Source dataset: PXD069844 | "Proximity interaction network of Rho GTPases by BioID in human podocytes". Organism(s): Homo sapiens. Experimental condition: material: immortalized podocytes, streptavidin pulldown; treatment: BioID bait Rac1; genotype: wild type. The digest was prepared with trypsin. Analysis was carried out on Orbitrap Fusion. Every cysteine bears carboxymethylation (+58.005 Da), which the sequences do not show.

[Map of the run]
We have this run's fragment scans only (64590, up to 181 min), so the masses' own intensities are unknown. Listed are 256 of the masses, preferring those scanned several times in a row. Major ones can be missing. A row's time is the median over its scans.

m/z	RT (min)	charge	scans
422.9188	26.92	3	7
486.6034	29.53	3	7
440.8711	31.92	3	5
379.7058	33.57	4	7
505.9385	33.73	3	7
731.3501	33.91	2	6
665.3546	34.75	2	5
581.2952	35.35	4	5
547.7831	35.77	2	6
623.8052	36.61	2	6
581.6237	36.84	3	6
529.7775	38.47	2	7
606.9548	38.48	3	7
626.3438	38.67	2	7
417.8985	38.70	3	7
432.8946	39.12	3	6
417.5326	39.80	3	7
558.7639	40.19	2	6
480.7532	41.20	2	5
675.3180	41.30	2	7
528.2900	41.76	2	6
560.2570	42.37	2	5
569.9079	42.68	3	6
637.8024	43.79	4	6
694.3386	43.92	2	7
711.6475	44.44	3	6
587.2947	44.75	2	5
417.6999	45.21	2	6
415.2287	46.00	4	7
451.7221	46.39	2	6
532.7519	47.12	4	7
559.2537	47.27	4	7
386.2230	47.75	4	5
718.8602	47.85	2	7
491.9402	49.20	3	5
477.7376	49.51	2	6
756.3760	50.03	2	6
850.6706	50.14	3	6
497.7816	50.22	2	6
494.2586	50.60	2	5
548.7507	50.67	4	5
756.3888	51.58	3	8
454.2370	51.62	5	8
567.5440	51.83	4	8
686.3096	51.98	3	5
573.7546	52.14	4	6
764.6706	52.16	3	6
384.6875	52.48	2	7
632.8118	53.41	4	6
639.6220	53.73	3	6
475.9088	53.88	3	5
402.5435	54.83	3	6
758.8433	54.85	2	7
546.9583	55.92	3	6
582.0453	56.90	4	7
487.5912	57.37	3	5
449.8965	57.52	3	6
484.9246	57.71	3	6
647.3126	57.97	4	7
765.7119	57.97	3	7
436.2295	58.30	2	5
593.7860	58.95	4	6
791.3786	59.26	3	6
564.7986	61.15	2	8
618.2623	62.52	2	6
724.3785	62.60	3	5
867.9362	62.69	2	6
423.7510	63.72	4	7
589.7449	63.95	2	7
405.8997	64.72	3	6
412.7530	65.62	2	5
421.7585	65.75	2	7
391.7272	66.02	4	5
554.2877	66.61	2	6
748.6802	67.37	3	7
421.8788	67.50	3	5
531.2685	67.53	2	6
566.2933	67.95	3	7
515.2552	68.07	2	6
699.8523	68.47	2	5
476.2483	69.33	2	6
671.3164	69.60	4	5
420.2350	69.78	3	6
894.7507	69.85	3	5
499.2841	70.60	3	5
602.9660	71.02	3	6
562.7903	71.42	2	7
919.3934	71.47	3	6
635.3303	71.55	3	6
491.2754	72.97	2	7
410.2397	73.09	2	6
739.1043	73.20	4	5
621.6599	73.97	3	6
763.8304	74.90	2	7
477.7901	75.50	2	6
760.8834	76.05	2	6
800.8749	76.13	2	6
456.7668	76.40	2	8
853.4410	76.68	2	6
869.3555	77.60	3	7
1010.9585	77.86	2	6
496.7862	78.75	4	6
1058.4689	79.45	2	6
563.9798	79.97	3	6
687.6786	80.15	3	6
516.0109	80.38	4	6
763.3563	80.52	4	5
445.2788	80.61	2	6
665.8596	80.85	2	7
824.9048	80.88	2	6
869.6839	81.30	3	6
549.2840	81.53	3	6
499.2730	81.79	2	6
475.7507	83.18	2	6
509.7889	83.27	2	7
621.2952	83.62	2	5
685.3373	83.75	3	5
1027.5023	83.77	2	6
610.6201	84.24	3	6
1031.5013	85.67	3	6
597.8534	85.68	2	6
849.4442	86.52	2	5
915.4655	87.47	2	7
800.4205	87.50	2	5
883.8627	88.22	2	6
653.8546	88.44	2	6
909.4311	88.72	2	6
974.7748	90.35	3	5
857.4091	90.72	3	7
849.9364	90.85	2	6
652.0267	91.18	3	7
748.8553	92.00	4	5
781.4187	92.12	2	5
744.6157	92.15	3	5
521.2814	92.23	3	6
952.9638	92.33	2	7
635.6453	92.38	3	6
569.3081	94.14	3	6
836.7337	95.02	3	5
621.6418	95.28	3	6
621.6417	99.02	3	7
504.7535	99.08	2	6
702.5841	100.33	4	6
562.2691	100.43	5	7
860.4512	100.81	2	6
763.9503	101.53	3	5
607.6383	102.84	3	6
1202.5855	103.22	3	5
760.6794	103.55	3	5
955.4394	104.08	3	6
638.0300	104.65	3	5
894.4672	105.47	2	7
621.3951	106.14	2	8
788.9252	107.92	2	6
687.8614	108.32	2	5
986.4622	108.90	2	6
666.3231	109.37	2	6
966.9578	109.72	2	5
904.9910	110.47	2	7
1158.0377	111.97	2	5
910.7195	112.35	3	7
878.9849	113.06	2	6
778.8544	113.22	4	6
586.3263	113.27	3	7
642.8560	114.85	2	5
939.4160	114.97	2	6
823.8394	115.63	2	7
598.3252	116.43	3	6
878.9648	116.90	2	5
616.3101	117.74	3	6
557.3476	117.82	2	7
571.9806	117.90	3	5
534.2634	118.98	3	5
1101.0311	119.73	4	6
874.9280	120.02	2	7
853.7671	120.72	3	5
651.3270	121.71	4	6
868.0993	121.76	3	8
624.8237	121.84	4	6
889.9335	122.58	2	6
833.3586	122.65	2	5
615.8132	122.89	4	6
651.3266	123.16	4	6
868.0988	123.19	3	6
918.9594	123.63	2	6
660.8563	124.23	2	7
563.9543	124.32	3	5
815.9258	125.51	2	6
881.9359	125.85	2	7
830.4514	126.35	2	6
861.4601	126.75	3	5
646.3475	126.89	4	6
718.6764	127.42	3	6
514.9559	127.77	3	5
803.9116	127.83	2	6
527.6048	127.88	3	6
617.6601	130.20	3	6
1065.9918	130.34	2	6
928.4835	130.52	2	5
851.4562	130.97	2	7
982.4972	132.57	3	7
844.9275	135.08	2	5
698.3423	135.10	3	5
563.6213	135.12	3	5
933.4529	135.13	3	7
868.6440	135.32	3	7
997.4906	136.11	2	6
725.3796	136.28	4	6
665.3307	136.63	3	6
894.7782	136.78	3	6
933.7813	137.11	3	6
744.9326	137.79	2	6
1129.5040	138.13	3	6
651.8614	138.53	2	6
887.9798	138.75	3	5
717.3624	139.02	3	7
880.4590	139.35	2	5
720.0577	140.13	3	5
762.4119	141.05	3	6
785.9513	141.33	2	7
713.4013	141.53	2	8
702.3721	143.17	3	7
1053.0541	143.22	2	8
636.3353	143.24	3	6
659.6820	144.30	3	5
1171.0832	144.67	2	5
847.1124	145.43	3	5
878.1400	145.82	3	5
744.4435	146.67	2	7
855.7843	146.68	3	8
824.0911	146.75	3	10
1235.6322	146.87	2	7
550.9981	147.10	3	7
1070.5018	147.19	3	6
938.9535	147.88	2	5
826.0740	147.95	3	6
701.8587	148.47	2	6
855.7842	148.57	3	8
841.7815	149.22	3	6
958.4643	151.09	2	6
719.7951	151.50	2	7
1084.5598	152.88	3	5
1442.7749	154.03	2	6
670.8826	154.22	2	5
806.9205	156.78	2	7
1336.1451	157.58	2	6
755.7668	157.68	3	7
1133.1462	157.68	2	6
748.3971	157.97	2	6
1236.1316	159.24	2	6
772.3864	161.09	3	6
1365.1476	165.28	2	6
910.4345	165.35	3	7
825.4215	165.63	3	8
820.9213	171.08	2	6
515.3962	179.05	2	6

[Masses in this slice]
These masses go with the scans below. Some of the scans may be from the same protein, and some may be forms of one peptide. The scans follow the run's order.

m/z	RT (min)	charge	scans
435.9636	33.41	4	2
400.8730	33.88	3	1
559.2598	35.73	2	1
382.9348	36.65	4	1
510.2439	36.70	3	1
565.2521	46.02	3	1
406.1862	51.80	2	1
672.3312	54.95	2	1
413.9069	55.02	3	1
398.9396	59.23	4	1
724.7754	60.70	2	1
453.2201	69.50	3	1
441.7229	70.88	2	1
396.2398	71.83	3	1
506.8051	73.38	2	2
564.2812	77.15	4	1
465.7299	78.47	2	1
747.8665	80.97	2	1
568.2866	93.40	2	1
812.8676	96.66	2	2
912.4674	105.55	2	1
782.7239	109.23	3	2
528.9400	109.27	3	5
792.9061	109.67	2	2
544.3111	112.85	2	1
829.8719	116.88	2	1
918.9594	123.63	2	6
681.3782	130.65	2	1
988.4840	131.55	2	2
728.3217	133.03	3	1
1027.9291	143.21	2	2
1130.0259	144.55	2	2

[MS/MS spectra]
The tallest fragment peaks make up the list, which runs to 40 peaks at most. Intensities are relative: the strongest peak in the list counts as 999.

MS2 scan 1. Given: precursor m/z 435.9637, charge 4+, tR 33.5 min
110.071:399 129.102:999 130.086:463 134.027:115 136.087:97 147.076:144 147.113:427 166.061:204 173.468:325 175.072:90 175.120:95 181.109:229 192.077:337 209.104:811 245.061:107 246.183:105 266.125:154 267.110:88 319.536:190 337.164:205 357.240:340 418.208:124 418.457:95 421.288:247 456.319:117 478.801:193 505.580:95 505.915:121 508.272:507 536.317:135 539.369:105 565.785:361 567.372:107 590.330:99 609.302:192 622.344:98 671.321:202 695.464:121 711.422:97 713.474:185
Annotation:
ion	m/z
y1	147.11
y2	246.18
y4	456.32
y6	713.47
y6^2	357.24
y7^2	421.29
y8^2	478.80
y8^3	319.54
y9^2	536.32
y11^2	622.34
y14^4	418.21
b2	209.10
b3	337.16
y1-H2O	129.10
y1-NH3	130.09
y6-H2O	695.46
a2	181.11
int HQ	266.13
immonium H	110.07
y14^4 13C	418.46
Sequences that fit:
#1 AHQCGDDDKTRPLVK, probability 0.99
Protein: Telomerase RNA component interacting RNase (TRIR, Q9BQ61)

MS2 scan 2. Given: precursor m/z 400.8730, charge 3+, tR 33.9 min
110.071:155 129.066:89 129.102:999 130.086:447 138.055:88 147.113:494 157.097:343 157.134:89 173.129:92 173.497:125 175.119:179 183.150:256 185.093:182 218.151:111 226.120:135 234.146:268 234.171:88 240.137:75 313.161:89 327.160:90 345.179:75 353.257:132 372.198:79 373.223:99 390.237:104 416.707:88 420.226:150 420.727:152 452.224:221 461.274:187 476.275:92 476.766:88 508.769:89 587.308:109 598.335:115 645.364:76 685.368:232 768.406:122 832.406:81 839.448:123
Annotation:
ion	m/z
y1	147.11
y4	390.24
y5	461.27
y6	598.34
y7	685.37
y8	832.41
y8^2	416.71
y9^2	452.22
y10^2	508.77
b2	185.09
y1-H2O	129.10
y1-NH3	130.09
y8-CH4SO	768.41
y9-CH4SO	839.45
y9-CH4SO^2	420.23
y10-CH4SO^2	476.77
a2	157.10
immonium H	110.07
y9-CH4SO^2 13C	420.73
Sequences that fit:
#1 SPLAM[Oxidation]SHASGVK, probability 0.99
Protein: Lysine-rich nucleolar protein 1 (KNOP1, Q1ED39)

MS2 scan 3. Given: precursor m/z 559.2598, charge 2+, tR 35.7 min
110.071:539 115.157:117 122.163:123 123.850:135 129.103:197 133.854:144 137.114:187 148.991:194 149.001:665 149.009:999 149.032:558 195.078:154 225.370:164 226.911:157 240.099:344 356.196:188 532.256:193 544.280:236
Annotation:
ion	m/z
y3	356.20
y5	544.28
b2-NH3	240.10
immonium H	110.07
Sequences that fit:
#1 QQSETSTHSI, probability 0.60
Protein: Ras GTPase-activating protein 3 (RASA3, Q14644), if the peptide is right

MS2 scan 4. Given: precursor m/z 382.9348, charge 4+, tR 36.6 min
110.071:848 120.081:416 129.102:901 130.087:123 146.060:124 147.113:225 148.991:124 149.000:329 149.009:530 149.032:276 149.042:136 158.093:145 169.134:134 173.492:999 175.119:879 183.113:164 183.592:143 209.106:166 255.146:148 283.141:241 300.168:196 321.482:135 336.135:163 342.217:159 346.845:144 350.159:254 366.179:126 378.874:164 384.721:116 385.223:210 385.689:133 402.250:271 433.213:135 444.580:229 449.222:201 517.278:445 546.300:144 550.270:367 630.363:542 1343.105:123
Annotation:
ion	m/z
y1	175.12
y3	402.25
y4	517.28
y5	630.36
b3	300.17
y1-NH3	158.09
y3-NH3	385.22
b3-NH3	283.14
int HID	366.18
immonium H	110.07
Sequences that fit:
#1 KGNM[Oxidation]DEAHIDQVR, probability 0.90
Protein: Lysine-rich nucleolar protein 1 (KNOP1, Q1ED39)

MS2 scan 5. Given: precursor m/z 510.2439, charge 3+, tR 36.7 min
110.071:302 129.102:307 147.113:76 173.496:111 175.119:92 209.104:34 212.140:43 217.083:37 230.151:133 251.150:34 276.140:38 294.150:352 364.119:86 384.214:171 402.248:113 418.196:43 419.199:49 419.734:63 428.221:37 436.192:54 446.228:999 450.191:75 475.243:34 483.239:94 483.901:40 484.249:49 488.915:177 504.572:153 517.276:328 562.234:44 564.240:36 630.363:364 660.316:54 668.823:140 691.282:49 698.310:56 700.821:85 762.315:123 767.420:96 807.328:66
The same neutral mass as scan 4, at another charge and at about the same time. Shared peaks include that scan's y1, y3, y4 and y5.
Annotation:
ion	m/z
y1	175.12
y3	402.25
y4	517.28
y5	630.36
y6	767.42
y6^2	384.21
y7^2	419.73
y8^2	484.25
y12^2	700.82
b5	562.23
b6	691.28
b7	762.32
b8^2	450.19
b10^2	564.24
y8-H2O^2	475.24
y12-CH4SO^2	668.82
b7-CH4SO	698.31
precursor-CH4SO^3	488.92
precursor-NH3^3	504.57
int AH	209.10
int HI	251.15
immonium H	110.07
Sequences that fit:
#1 KGNM[Oxidation]DEAHIDQVR, probability 0.99
Protein: Lysine-rich nucleolar protein 1 (KNOP1, Q1ED39)

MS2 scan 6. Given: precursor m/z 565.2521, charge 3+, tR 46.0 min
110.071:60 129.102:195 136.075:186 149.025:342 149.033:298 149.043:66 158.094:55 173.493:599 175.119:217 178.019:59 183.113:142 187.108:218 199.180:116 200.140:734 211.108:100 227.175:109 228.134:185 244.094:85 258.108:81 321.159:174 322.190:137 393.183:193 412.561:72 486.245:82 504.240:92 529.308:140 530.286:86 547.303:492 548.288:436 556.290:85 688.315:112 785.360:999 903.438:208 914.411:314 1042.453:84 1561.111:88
Annotation:
ion	m/z
y1	175.12
y4	486.25
y6	688.32
y7	785.36
y7^2	393.18
y8	914.41
y9	1042.45
b2	228.13
y1-NH3	158.09
b2-NH3	211.11
a2	200.14
int QE	258.11
immonium H	110.07
immonium Y	136.08
Sequences that fit:
#1 NLSSSYQEPSDSHSR, probability 0.90
Protein: Ubiquitin carboxyl-terminal hydrolase 31 (USP31, Q70CQ4)

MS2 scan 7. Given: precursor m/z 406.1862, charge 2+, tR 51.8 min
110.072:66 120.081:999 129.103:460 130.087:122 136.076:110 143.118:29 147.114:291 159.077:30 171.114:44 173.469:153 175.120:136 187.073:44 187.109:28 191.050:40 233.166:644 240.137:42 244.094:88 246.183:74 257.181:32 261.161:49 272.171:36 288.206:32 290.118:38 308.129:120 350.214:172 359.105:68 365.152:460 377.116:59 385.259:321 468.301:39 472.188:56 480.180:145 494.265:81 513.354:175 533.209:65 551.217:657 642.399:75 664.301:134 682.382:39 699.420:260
Annotation:
ion	m/z
y1	147.11
y2	308.13
y3	365.15
y4	480.18
y5	551.22
y6	664.30
b2	261.16
y1-H2O	129.10
y1-NH3	130.09
y2-H2O	290.12
y5-H2O	533.21
a2	233.17
int AD-CO	159.08
int AD	187.07
int ADG	244.09
immonium F	120.08
Sequences that fit:
#1 FIADGCK, probability 0.99
Protein: BAR/IMD domain-containing adapter protein 2-like 1 (BAIAP2L1, Q9UHR4)

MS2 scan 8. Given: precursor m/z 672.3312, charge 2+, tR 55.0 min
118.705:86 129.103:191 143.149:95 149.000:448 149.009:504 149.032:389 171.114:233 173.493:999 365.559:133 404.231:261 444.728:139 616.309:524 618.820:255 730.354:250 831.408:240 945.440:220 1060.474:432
Annotation:
ion	m/z
y4	404.23
y6	616.31
y7	730.35
y8	831.41
y9	945.44
y10	1060.47
b2	171.11
Sequences that fit:
#1 VAIDNTNPDAASR, probability 0.99
Protein: Bifunctional polynucleotide phosphatase/kinase (PNKP, Q96T60)

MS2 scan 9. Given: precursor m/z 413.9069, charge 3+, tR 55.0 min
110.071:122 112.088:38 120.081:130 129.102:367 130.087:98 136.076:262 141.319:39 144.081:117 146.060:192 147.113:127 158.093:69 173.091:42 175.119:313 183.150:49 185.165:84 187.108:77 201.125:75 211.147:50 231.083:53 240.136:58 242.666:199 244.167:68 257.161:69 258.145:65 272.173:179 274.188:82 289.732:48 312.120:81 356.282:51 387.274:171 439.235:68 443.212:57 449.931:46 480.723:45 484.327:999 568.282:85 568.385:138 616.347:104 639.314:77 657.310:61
Annotation:
ion	m/z
y1	175.12
y2	274.19
y3	387.27
y4	484.33
y4^2	242.67
b2	258.15
y1-NH3	158.09
y2-NH3	257.16
b2-H2O	240.14
b6-H2O	639.31
int PL-CO	183.15
int PL	211.15
immonium R-NH3	112.09
Sequences that fit:
#1 EKQEAAVPLVR, probability 0.99
Protein: Ras GTPase-activating protein 3 (RASA3, Q14644)

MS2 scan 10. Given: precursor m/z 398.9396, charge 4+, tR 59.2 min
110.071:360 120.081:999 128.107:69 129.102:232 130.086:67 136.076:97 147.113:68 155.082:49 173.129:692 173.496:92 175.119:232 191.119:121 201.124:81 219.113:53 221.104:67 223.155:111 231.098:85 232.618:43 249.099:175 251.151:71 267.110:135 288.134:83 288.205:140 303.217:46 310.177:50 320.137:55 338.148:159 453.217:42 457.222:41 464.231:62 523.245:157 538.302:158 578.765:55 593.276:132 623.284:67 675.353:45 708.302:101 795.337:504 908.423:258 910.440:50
Annotation:
ion	m/z
y1	175.12
y2	303.22
y3	464.23
y3^2	232.62
y4	593.28
y5	708.30
y6	795.34
y7	908.42
y8^2	523.25
y10^2	623.28
b2	201.12
y4-H2O^2	288.13
y9-H2O^2	578.77
a2	173.13
int FA-CO	191.12
int FA	219.11
int HI-CO	223.16
int EH-H2O	249.10
int HI	251.15
int EH	267.11
int AEH-H2O	320.14
int AEH	338.15
immonium H	110.07
immonium F	120.08
Sequences that fit:
#1 TVFAEHISDECKR, probability 0.99
Protein: Large ribosomal subunit protein uL3 (RPL3, P39023)

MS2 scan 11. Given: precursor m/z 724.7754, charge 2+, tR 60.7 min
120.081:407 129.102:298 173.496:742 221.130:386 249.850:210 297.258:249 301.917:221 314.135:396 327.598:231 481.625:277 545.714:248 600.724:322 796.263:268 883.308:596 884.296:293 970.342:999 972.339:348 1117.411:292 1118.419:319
Annotation:
ion	m/z
y7	796.26
y8	883.31
y9	970.34
y10	1117.41
y11-H2O^2	600.72
b3-H2O	314.14
immonium F	120.08
y10 13C	1118.42
Sequences that fit:
#1 ETTFSSNCAGCGR, probability 0.90
Protein: Actin-binding LIM protein 1 (ABLIM1, O14639)

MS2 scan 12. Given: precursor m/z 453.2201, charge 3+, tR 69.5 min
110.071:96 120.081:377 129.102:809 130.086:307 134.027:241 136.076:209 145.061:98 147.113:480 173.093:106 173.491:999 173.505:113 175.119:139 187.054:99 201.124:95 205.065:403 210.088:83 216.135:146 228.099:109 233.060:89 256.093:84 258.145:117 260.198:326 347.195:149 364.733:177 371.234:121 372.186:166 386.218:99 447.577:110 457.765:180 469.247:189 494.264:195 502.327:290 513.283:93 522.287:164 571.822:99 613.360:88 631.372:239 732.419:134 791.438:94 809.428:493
Annotation:
ion	m/z
y1	147.11
y3	347.20
y4	494.26
y7	809.43
b2	233.06
y1-H2O	129.10
y1-NH3	130.09
y2-H2O	258.15
a1	134.03
a2	205.07
immonium F	120.08
Sequences that fit:
#1 CATSKPAFFAEK, probability 0.90
Protein: Annexin A1 (ANXA1, P04083)

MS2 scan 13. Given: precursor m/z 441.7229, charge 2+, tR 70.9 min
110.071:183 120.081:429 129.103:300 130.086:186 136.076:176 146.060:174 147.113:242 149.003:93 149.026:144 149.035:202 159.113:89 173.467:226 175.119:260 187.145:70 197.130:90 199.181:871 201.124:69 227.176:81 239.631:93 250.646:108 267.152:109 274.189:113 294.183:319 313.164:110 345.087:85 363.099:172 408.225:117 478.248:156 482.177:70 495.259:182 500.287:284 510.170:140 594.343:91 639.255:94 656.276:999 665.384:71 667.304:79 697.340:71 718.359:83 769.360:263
Annotation:
ion	m/z
y1	147.11
y2	294.18
y3	408.23
y4	495.26
y5	656.28
y6	769.36
b2	227.18
y1-H2O	129.10
y1-NH3	130.09
y5-NH3	639.26
a2	199.18
int CSN-H2O	345.09
int CSN	363.10
int CSNF	510.17
immonium F	120.08
Sequences that fit:
#1 LICSNFK, probability 0.99
Protein: Myotubularin-related protein 10 (MTMR10, Q9NXD2)

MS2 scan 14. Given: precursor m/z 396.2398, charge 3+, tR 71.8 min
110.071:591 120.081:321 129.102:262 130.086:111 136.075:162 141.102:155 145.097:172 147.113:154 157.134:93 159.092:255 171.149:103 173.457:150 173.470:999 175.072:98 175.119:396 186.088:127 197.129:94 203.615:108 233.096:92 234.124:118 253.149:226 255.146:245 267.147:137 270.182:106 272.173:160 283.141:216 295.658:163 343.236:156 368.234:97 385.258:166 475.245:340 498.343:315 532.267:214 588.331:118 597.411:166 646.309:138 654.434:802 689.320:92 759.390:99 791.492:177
Annotation:
ion	m/z
y1	175.12
y2	272.17
y3	385.26
y4	498.34
y5	597.41
y6	654.43
y7	791.49
b3	283.14
b5^2	267.15
b6^2	295.66
y3-NH3	368.23
a2	141.10
a3	255.15
int AN	186.09
int GVI	270.18
immonium H	110.07
Sequences that fit:
#1 PANLHGVILPR, probability 0.99
Protein: Myotubularin-related protein 10 (MTMR10, Q9NXD2)

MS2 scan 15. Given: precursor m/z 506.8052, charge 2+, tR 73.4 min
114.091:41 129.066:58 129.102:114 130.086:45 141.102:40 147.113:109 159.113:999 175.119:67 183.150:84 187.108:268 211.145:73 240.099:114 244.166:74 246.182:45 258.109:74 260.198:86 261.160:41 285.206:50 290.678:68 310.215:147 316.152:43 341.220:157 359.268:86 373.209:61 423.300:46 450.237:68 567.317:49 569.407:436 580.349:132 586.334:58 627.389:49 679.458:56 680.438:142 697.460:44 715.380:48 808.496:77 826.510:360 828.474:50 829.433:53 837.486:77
Annotation:
ion	m/z
y1	147.11
y2	260.20
y3	359.27
y5	569.41
y5^2	285.21
y6	697.46
y7	826.51
b2	187.11
b3	316.15
y1-H2O	129.10
y1-NH3	130.09
y6-NH3	680.44
y7-H2O	808.50
a2	159.11
int PI-CO	183.15
int PI	211.15
int EQ-H2O	240.10
int EQ	258.11
int PIV	310.22
int PIVL	423.30
Sequences that fit:
#1 SVEQPIVLK, probability 0.99
Protein: Ras GTPase-activating protein 3 (RASA3, Q14644)

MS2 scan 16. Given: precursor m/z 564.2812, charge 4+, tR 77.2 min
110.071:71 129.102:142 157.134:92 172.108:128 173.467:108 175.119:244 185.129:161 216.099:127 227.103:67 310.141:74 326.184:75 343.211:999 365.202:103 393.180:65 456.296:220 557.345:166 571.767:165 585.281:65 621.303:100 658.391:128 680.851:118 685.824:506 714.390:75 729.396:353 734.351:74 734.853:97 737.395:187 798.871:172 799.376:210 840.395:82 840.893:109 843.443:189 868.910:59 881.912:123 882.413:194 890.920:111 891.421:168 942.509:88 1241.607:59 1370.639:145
Annotation:
ion	m/z
y1	175.12
y3	343.21
y3^2	172.11
y4	456.30
y5	557.35
y6	658.39
y15^2	891.42
b10^2	571.77
b11	1241.61
b11^2	621.30
b12	1370.64
b12^2	685.82
b13^2	734.35
b14^2	798.87
y3-NH3	326.18
y12-H2O^2	680.85
y15-H2O^2	882.41
b15-H2O^2	840.40
b15-NH3^2	840.89
b16-H2O^2	890.92
int EP	227.10
immonium H	110.07
b13^2 13C	734.85
b14^2 13C	799.38
Sequences that fit:
#1 KGVSTLCEEHVEPETTLPAR, probability 0.99
Protein: Lysine-rich nucleolar protein 1 (KNOP1, Q1ED39)

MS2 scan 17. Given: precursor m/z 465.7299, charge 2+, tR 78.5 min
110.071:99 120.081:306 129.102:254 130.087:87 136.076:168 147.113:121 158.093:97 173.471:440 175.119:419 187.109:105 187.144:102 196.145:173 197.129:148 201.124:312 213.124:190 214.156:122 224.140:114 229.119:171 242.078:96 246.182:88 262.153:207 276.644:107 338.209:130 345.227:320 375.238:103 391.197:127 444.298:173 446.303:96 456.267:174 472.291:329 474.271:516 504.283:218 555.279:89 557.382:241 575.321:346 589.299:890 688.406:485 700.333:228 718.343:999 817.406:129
Annotation:
ion	m/z
y1	175.12
y3	345.23
y4	474.27
y5	589.30
y6	718.34
y7	817.41
b2	213.12
y1-NH3	158.09
y6-H2O	700.33
Sequences that fit:
#1 [Acetyl]-AVEDEGLR, probability 0.99
Protein: Ras GTPase-activating protein 3 (RASA3, Q14644)

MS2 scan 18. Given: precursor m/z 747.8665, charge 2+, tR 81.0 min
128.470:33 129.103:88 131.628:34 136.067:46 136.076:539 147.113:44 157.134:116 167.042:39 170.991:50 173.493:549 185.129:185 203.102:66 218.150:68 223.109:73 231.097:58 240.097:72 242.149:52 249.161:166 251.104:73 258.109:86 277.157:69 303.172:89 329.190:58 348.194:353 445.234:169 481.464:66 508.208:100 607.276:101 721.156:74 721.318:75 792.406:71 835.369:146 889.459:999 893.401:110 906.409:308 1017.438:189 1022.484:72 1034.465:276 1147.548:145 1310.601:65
Annotation:
ion	m/z
y1	147.11
y2	218.15
y5	607.28
y6	721.32
y7	835.37
y8	906.41
y9	1034.47
y10	1147.55
y11	1310.60
b2	185.13
b3	348.19
y1-H2O	129.10
y9-NH3	1017.44
a2	157.13
int IQ	242.15
int LY-CO	249.16
int LY	277.16
immonium Y	136.08
Sequences that fit:
#1 ALYIQANNCVEAK, probability 0.99
Protein: Ras GTPase-activating protein 3 (RASA3, Q14644)

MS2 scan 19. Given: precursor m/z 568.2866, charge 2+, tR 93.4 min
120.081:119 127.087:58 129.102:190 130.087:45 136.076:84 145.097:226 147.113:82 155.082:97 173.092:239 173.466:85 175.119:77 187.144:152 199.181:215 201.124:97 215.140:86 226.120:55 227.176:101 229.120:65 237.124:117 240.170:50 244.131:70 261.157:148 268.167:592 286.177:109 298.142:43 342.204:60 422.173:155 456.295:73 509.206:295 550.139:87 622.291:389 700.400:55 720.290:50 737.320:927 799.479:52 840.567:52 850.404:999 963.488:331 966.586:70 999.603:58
Annotation:
ion	m/z
y1	147.11
y2	261.16
y3	422.17
y4	509.21
y5	622.29
y6	737.32
y7	850.40
y8	963.49
b2	173.09
b3	286.18
y1-H2O	129.10
y1-NH3	130.09
y2-NH3	244.13
y6-NH3	720.29
b2-H2O	155.08
b3-H2O	268.17
a2	145.10
int TI-CO	187.14
int IL-CO	199.18
int LS	201.12
int TI	215.14
int IL	227.18
int LD	229.12
int ILD	342.20
Sequences that fit:
#1 ATILDLSCNK, probability 0.99
Protein: Leucine-rich repeat-containing protein 59 (LRRC59, Q96AG4)

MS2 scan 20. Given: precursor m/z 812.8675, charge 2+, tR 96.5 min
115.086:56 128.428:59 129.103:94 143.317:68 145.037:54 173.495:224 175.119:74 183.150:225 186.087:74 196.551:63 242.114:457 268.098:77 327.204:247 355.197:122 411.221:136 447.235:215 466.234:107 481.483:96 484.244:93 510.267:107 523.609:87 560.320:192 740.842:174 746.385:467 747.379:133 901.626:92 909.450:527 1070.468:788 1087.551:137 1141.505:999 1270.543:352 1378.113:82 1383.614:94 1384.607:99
Annotation:
ion	m/z
y1	175.12
y4	447.24
y5	560.32
y7	746.39
y8	909.45
y9	1070.47
y10	1141.51
y11	1270.54
y12	1383.61
y13^2	740.84
b3	242.11
b4	355.20
b5	484.24
b5-H2O	466.23
a4	327.20
int GQ	186.09
y12 13C	1384.61
Sequences that fit:
#1 SGPLEACYGELGQSR, probability 0.99
Protein: Myotubularin-related protein 10 (MTMR10, Q9NXD2)

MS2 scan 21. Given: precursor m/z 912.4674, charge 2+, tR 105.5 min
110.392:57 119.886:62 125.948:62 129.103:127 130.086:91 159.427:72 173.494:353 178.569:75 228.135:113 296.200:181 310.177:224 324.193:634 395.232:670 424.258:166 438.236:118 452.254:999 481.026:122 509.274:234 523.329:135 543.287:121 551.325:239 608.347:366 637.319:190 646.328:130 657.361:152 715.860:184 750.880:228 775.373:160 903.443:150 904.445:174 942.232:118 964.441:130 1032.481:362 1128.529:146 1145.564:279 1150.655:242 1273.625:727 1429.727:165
Annotation:
ion	m/z
y2	310.18
y3	438.24
y4	509.27
y5	646.33
y6	775.37
y7	903.44
y8	1032.48
y9	1145.56
y11	1273.63
y11^2	637.32
y13	1429.73
y14^2	750.88
b3	324.19
b4	395.23
b5	452.25
b6	551.33
b7	608.35
y1-H2O	129.10
y1-NH3	130.09
y9-NH3	1128.53
a3	296.20
a5	424.26
a6	523.33
int AGV	228.14
Sequences that fit:
#1 [Gln->pyro-Glu]-QVIAGVGALEQEHAQYK, probability 0.99
Protein: Ras GTPase-activating protein 3 (RASA3, Q14644)

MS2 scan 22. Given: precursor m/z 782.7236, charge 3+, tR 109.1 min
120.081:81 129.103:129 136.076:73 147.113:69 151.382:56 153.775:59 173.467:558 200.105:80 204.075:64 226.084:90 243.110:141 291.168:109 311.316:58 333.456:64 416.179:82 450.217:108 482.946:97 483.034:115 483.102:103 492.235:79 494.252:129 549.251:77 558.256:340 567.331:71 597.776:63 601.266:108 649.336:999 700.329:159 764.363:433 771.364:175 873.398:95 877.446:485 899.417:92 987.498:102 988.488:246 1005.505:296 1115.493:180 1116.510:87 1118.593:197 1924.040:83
Annotation:
ion	m/z
y1	147.11
y3	291.17
y6	649.34
y7	764.36
y8	877.45
y9	1005.51
y10	1118.59
y18^2	988.49
b2	243.11
b5	601.27
b6	700.33
b7	771.36
b8	899.42
b8^2	450.22
b10	1115.49
b10^2	558.26
y1-H2O	129.10
y9-H2O	987.50
y9-H2O^2	494.25
b2-NH3	226.08
b9-NH3^2	492.24
b10-H2O^2	549.25
int AQ	200.11
int AQTD	416.18
immonium F	120.08
Sequences that fit:
#1 NQKDDVAQTDLLQIDPNFGSK, probability 0.99
Protein: Amino acid transporter heavy chain SLC3A2 (SLC3A2, P08195)

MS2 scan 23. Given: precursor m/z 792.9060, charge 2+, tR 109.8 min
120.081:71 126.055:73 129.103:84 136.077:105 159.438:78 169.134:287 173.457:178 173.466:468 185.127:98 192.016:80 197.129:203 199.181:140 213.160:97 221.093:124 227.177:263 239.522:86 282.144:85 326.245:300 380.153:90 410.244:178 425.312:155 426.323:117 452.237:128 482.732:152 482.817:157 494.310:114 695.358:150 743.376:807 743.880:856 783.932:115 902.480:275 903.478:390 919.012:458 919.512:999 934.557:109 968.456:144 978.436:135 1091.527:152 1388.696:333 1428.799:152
Annotation:
ion	m/z
y8	978.44
y9	1091.53
y12	1388.70
y13^2	743.38
b2	197.13
a2	169.13
int PPS	282.14
y13^2 13C	743.88
Sequences that fit:
#1 VPPSLLCEINTNAR, probability 0.90
Protein: p21-activated protein kinase-interacting protein 1 (PAK1IP1, Q9NWT1)

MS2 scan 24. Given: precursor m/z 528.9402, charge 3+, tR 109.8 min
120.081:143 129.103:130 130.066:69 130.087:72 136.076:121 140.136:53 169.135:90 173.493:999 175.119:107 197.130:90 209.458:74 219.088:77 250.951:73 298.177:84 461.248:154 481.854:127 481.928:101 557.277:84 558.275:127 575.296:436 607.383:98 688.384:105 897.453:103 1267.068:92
Annotation:
ion	m/z
y1	175.12
y4	461.25
y5	575.30
y6	688.38
b2	197.13
b6	607.38
b8	897.45
y5-H2O	557.28
y5-NH3	558.28
a2	169.14
int PSL	298.18
Sequences that fit:
#1 VPPSLLCEINTNAR, probability 0.90
Protein: p21-activated protein kinase-interacting protein 1 (PAK1IP1, Q9NWT1)

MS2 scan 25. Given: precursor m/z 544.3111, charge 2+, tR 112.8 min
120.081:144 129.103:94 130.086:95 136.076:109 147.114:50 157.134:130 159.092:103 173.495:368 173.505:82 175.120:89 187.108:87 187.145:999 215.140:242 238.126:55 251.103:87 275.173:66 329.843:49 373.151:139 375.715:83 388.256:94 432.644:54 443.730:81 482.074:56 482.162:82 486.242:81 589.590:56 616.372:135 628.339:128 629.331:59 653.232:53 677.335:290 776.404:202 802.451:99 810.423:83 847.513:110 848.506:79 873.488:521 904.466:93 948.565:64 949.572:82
Annotation:
ion	m/z
y1	147.11
y2	275.17
y3	388.26
y5	616.37
y6	802.45
y7	873.49
b2	215.14
y1-H2O	129.10
y1-NH3	130.09
a2	187.15
int AWD	373.15
immonium W	159.09
Sequences that fit:
#1 TIAWDLLQK, probability 0.99
Protein: Ubiquitin carboxyl-terminal hydrolase 31 (USP31, Q70CQ4)

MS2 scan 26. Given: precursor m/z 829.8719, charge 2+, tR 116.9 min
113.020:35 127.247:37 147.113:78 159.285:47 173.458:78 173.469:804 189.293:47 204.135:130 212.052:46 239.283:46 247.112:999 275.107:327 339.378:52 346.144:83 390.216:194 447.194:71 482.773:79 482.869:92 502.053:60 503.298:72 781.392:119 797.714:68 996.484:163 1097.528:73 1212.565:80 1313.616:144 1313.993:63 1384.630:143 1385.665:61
Annotation:
ion	m/z
y1	147.11
y2	204.14
y3	390.22
y4	503.30
y6	781.39
y8	996.48
y9	1097.53
y10	1212.57
y11	1313.62
y12	1384.63
b2	275.11
b3	346.14
b4	447.19
a2	247.11
Sequences that fit:
#1 CIATDTSQYDLWGK, probability 0.99
Protein: Myotubularin-related protein 10 (MTMR10, Q9NXD2)

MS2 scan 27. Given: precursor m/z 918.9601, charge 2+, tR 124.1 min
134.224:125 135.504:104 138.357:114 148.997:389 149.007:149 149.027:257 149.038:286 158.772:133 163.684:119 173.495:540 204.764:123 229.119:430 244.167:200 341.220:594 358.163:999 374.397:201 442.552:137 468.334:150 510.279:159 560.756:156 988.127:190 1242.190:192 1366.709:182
Annotation:
ion	m/z
y2	244.17
y3	341.22
b2	229.12
b3	358.16
Sequences that fit:
#1 LDEIPDDEDLDLIPPK, probability 0.90
Protein: Protein FAM219A (FAM219A, Q8IW50) (or a close relative)

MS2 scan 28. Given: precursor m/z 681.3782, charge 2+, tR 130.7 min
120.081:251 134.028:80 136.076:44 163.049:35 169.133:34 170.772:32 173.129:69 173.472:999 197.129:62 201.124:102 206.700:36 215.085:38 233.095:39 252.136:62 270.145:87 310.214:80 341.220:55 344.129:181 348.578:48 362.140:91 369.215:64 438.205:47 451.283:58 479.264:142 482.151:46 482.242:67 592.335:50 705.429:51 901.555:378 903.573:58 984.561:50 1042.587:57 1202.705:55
Annotation:
ion	m/z
y4	479.26
y6	705.43
y8	901.56
y8^2	451.28
b2	201.12
b3	362.14
b3-H2O	344.13
a2	173.13
int PVL	310.21
immonium F	120.08
Sequences that fit:
#1 LSCVPVLIFANK, probability 0.99
Protein: ADP-ribosylation factor-like protein 3 (ARL3, P36405)

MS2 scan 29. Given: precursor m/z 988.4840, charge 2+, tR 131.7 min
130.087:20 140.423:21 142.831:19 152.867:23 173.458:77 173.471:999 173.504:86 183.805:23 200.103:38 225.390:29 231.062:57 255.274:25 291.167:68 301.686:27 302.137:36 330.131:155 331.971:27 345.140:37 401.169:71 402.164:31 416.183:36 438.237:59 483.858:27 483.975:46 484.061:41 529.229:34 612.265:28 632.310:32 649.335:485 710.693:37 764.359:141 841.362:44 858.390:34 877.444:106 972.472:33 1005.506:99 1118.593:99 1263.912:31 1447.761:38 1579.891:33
Against scan 22, the neutral mass is about 370.20 Da lighter. Shared peaks include scan 22's y3, y6, y7, y8, y9 and y10. Shifted by that mass: scan 22's b6 to 330.13 (b3 here), b7 to 401.17 (b4 here), b8 to 529.23 (b5 here).
Annotation:
ion	m/z
y3	291.17
y4	438.24
y6	649.34
y7	764.36
y8	877.44
y9	1005.51
y10	1118.59
y13	1447.76
b2	231.06
b3	330.13
b4	401.17
b5	529.23
b8	858.39
y1-NH3	130.09
y6-NH3	632.31
b6-H2O	612.27
b8-NH3	841.36
a3	302.14
int AQ	200.10
int QTD	345.14
int AQTD	416.18
Sequences that fit:
#1 DDVAQTDLLQIDPNFGSK, probability 0.99
Protein: Amino acid transporter heavy chain SLC3A2 (SLC3A2, P08195)

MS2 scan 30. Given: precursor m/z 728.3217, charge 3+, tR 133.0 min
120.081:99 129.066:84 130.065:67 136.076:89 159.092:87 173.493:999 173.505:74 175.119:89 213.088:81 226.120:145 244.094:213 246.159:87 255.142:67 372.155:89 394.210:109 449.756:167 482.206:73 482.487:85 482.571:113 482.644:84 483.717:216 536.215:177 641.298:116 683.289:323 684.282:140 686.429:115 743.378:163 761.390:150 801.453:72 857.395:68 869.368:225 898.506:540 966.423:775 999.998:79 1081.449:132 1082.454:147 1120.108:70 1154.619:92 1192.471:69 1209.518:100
Annotation:
ion	m/z
y1	175.12
y2	246.16
y4	536.22
y5	683.29
y6	869.37
y7	966.42
y7^2	483.72
y8	1081.45
y9	1209.52
b2	129.07
b4	372.16
b7	641.30
y9-NH3	1192.47
b9-H2O	857.40
int DP	213.09
int QD	244.09
immonium F	120.08
immonium W	159.09
y8 13C	1082.45
Sequences that fit:
#1 GAQDPTAFSVQDPWFCEAR, probability 0.99
Protein: Lysine-rich nucleolar protein 1 (KNOP1, Q1ED39)
Likely interfering peptide: TPSFGISAPQVSIPDVNVNLK/3 at m/z 728.40, with y6 686.43, b8 761.39, y7 801.45, y8 898.51

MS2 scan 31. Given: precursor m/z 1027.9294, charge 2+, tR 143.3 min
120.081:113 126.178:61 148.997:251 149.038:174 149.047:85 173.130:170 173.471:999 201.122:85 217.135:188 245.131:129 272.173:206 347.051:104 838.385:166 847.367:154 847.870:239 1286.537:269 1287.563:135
Annotation:
ion	m/z
y2	272.17
y6	838.39
y10	1286.54
y13^2	847.37
b2	201.12
a2	173.13
immonium F	120.08
y13^2 13C	847.87
Sequences that fit:
#1 SLCPFYGEDFYCEIPR, probability 0.90
Protein: Ras GTPase-activating protein 3 (RASA3, Q14644)

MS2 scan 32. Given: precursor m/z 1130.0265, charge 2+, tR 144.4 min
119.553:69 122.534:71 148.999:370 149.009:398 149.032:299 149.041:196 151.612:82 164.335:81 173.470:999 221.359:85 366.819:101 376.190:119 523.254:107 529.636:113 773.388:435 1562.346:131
Annotation:
ion	m/z
y7	773.39
b3	376.19
b4	523.25
Sequences that fit:
#1 DFLFVNTEDEYIPDAESVR, probability 0.60
Protein: Ubiquitin carboxyl-terminal hydrolase 31 (USP31, Q70CQ4), if the peptide is right

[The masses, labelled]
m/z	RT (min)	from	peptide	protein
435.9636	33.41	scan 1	AHQCGDDDKTRPLVK	TRIR
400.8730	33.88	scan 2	SPLAM[Oxidation]SHASGVK	KNOP1
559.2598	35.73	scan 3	QQSETSTHSI (uncertain)	RASA3, if the peptide is right
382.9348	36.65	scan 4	KGNM[Oxidation]DEAHIDQVR	KNOP1
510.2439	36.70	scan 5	KGNM[Oxidation]DEAHIDQVR	KNOP1
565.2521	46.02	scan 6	NLSSSYQEPSDSHSR	USP31
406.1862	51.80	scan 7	FIADGCK	BAIAP2L1
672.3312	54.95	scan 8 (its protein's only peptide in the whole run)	VAIDNTNPDAASR	PNKP (rests on one peptide)
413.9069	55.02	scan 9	EKQEAAVPLVR	RASA3
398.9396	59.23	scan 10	TVFAEHISDECKR	RPL3
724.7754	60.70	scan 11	ETTFSSNCAGCGR	ABLIM1
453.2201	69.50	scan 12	CATSKPAFFAEK	ANXA1
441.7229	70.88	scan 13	LICSNFK	MTMR10
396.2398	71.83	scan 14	PANLHGVILPR	MTMR10
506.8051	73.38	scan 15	SVEQPIVLK	RASA3
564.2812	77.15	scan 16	KGVSTLCEEHVEPETTLPAR	KNOP1
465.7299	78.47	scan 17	[Acetyl]-AVEDEGLR	RASA3
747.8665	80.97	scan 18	ALYIQANNCVEAK	RASA3
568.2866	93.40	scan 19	ATILDLSCNK	LRRC59
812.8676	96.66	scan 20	SGPLEACYGELGQSR	MTMR10
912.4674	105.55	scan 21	[Gln->pyro-Glu]-QVIAGVGALEQEHAQYK	RASA3
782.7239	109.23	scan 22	NQKDDVAQTDLLQIDPNFGSK	SLC3A2
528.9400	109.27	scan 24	VPPSLLCEINTNAR	PAK1IP1
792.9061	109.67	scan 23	VPPSLLCEINTNAR	PAK1IP1
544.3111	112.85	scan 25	TIAWDLLQK	USP31
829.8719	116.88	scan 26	CIATDTSQYDLWGK	MTMR10
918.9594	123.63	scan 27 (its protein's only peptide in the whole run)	LDEIPDDEDLDLIPPK	FAM219A (or a close relative) (rests on one peptide)
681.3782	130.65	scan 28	LSCVPVLIFANK	ARL3
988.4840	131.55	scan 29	DDVAQTDLLQIDPNFGSK	SLC3A2
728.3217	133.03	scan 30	GAQDPTAFSVQDPWFCEAR	KNOP1
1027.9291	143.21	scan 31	SLCPFYGEDFYCEIPR	RASA3
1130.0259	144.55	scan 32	DFLFVNTEDEYIPDAESVR (uncertain)	USP31, if the peptide is right

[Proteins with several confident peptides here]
- Scans 2, 4, 5, 16 and 30: 4 peptides of Lysine-rich nucleolar protein 1 (KNOP1, Q1ED39). These scans cover residues 72-91, 119-130, 157-175 and 319-331 of its 458 residues.
- Scans 6 and 25: 2 peptides of Ubiquitin carboxyl-terminal hydrolase 31 (USP31, Q70CQ4). These scans cover residues 484-492 and 917-931 of its 1352 residues. Scan 32 may belong here too.
- Scans 9, 15, 17, 18, 21 and 31: 6 peptides of Ras GTPase-activating protein 3 (RASA3, Q14644). These scans cover residues 2-9, 56-71, 330-340, 571-579, 654-666 and 782-798 of its 834 residues. Scan 3 may belong here too.
- Scans 13, 14, 20 and 26: 4 peptides of Myotubularin-related protein 10 (MTMR10, Q9NXD2). These scans cover residues 54-74, 638-648 and 701-715 of its 777 residues.
- Scans 22 and 29: 2 peptides of Amino acid transporter heavy chain SLC3A2 (SLC3A2, P08195). These scans cover residues 267-287 of its 630 residues.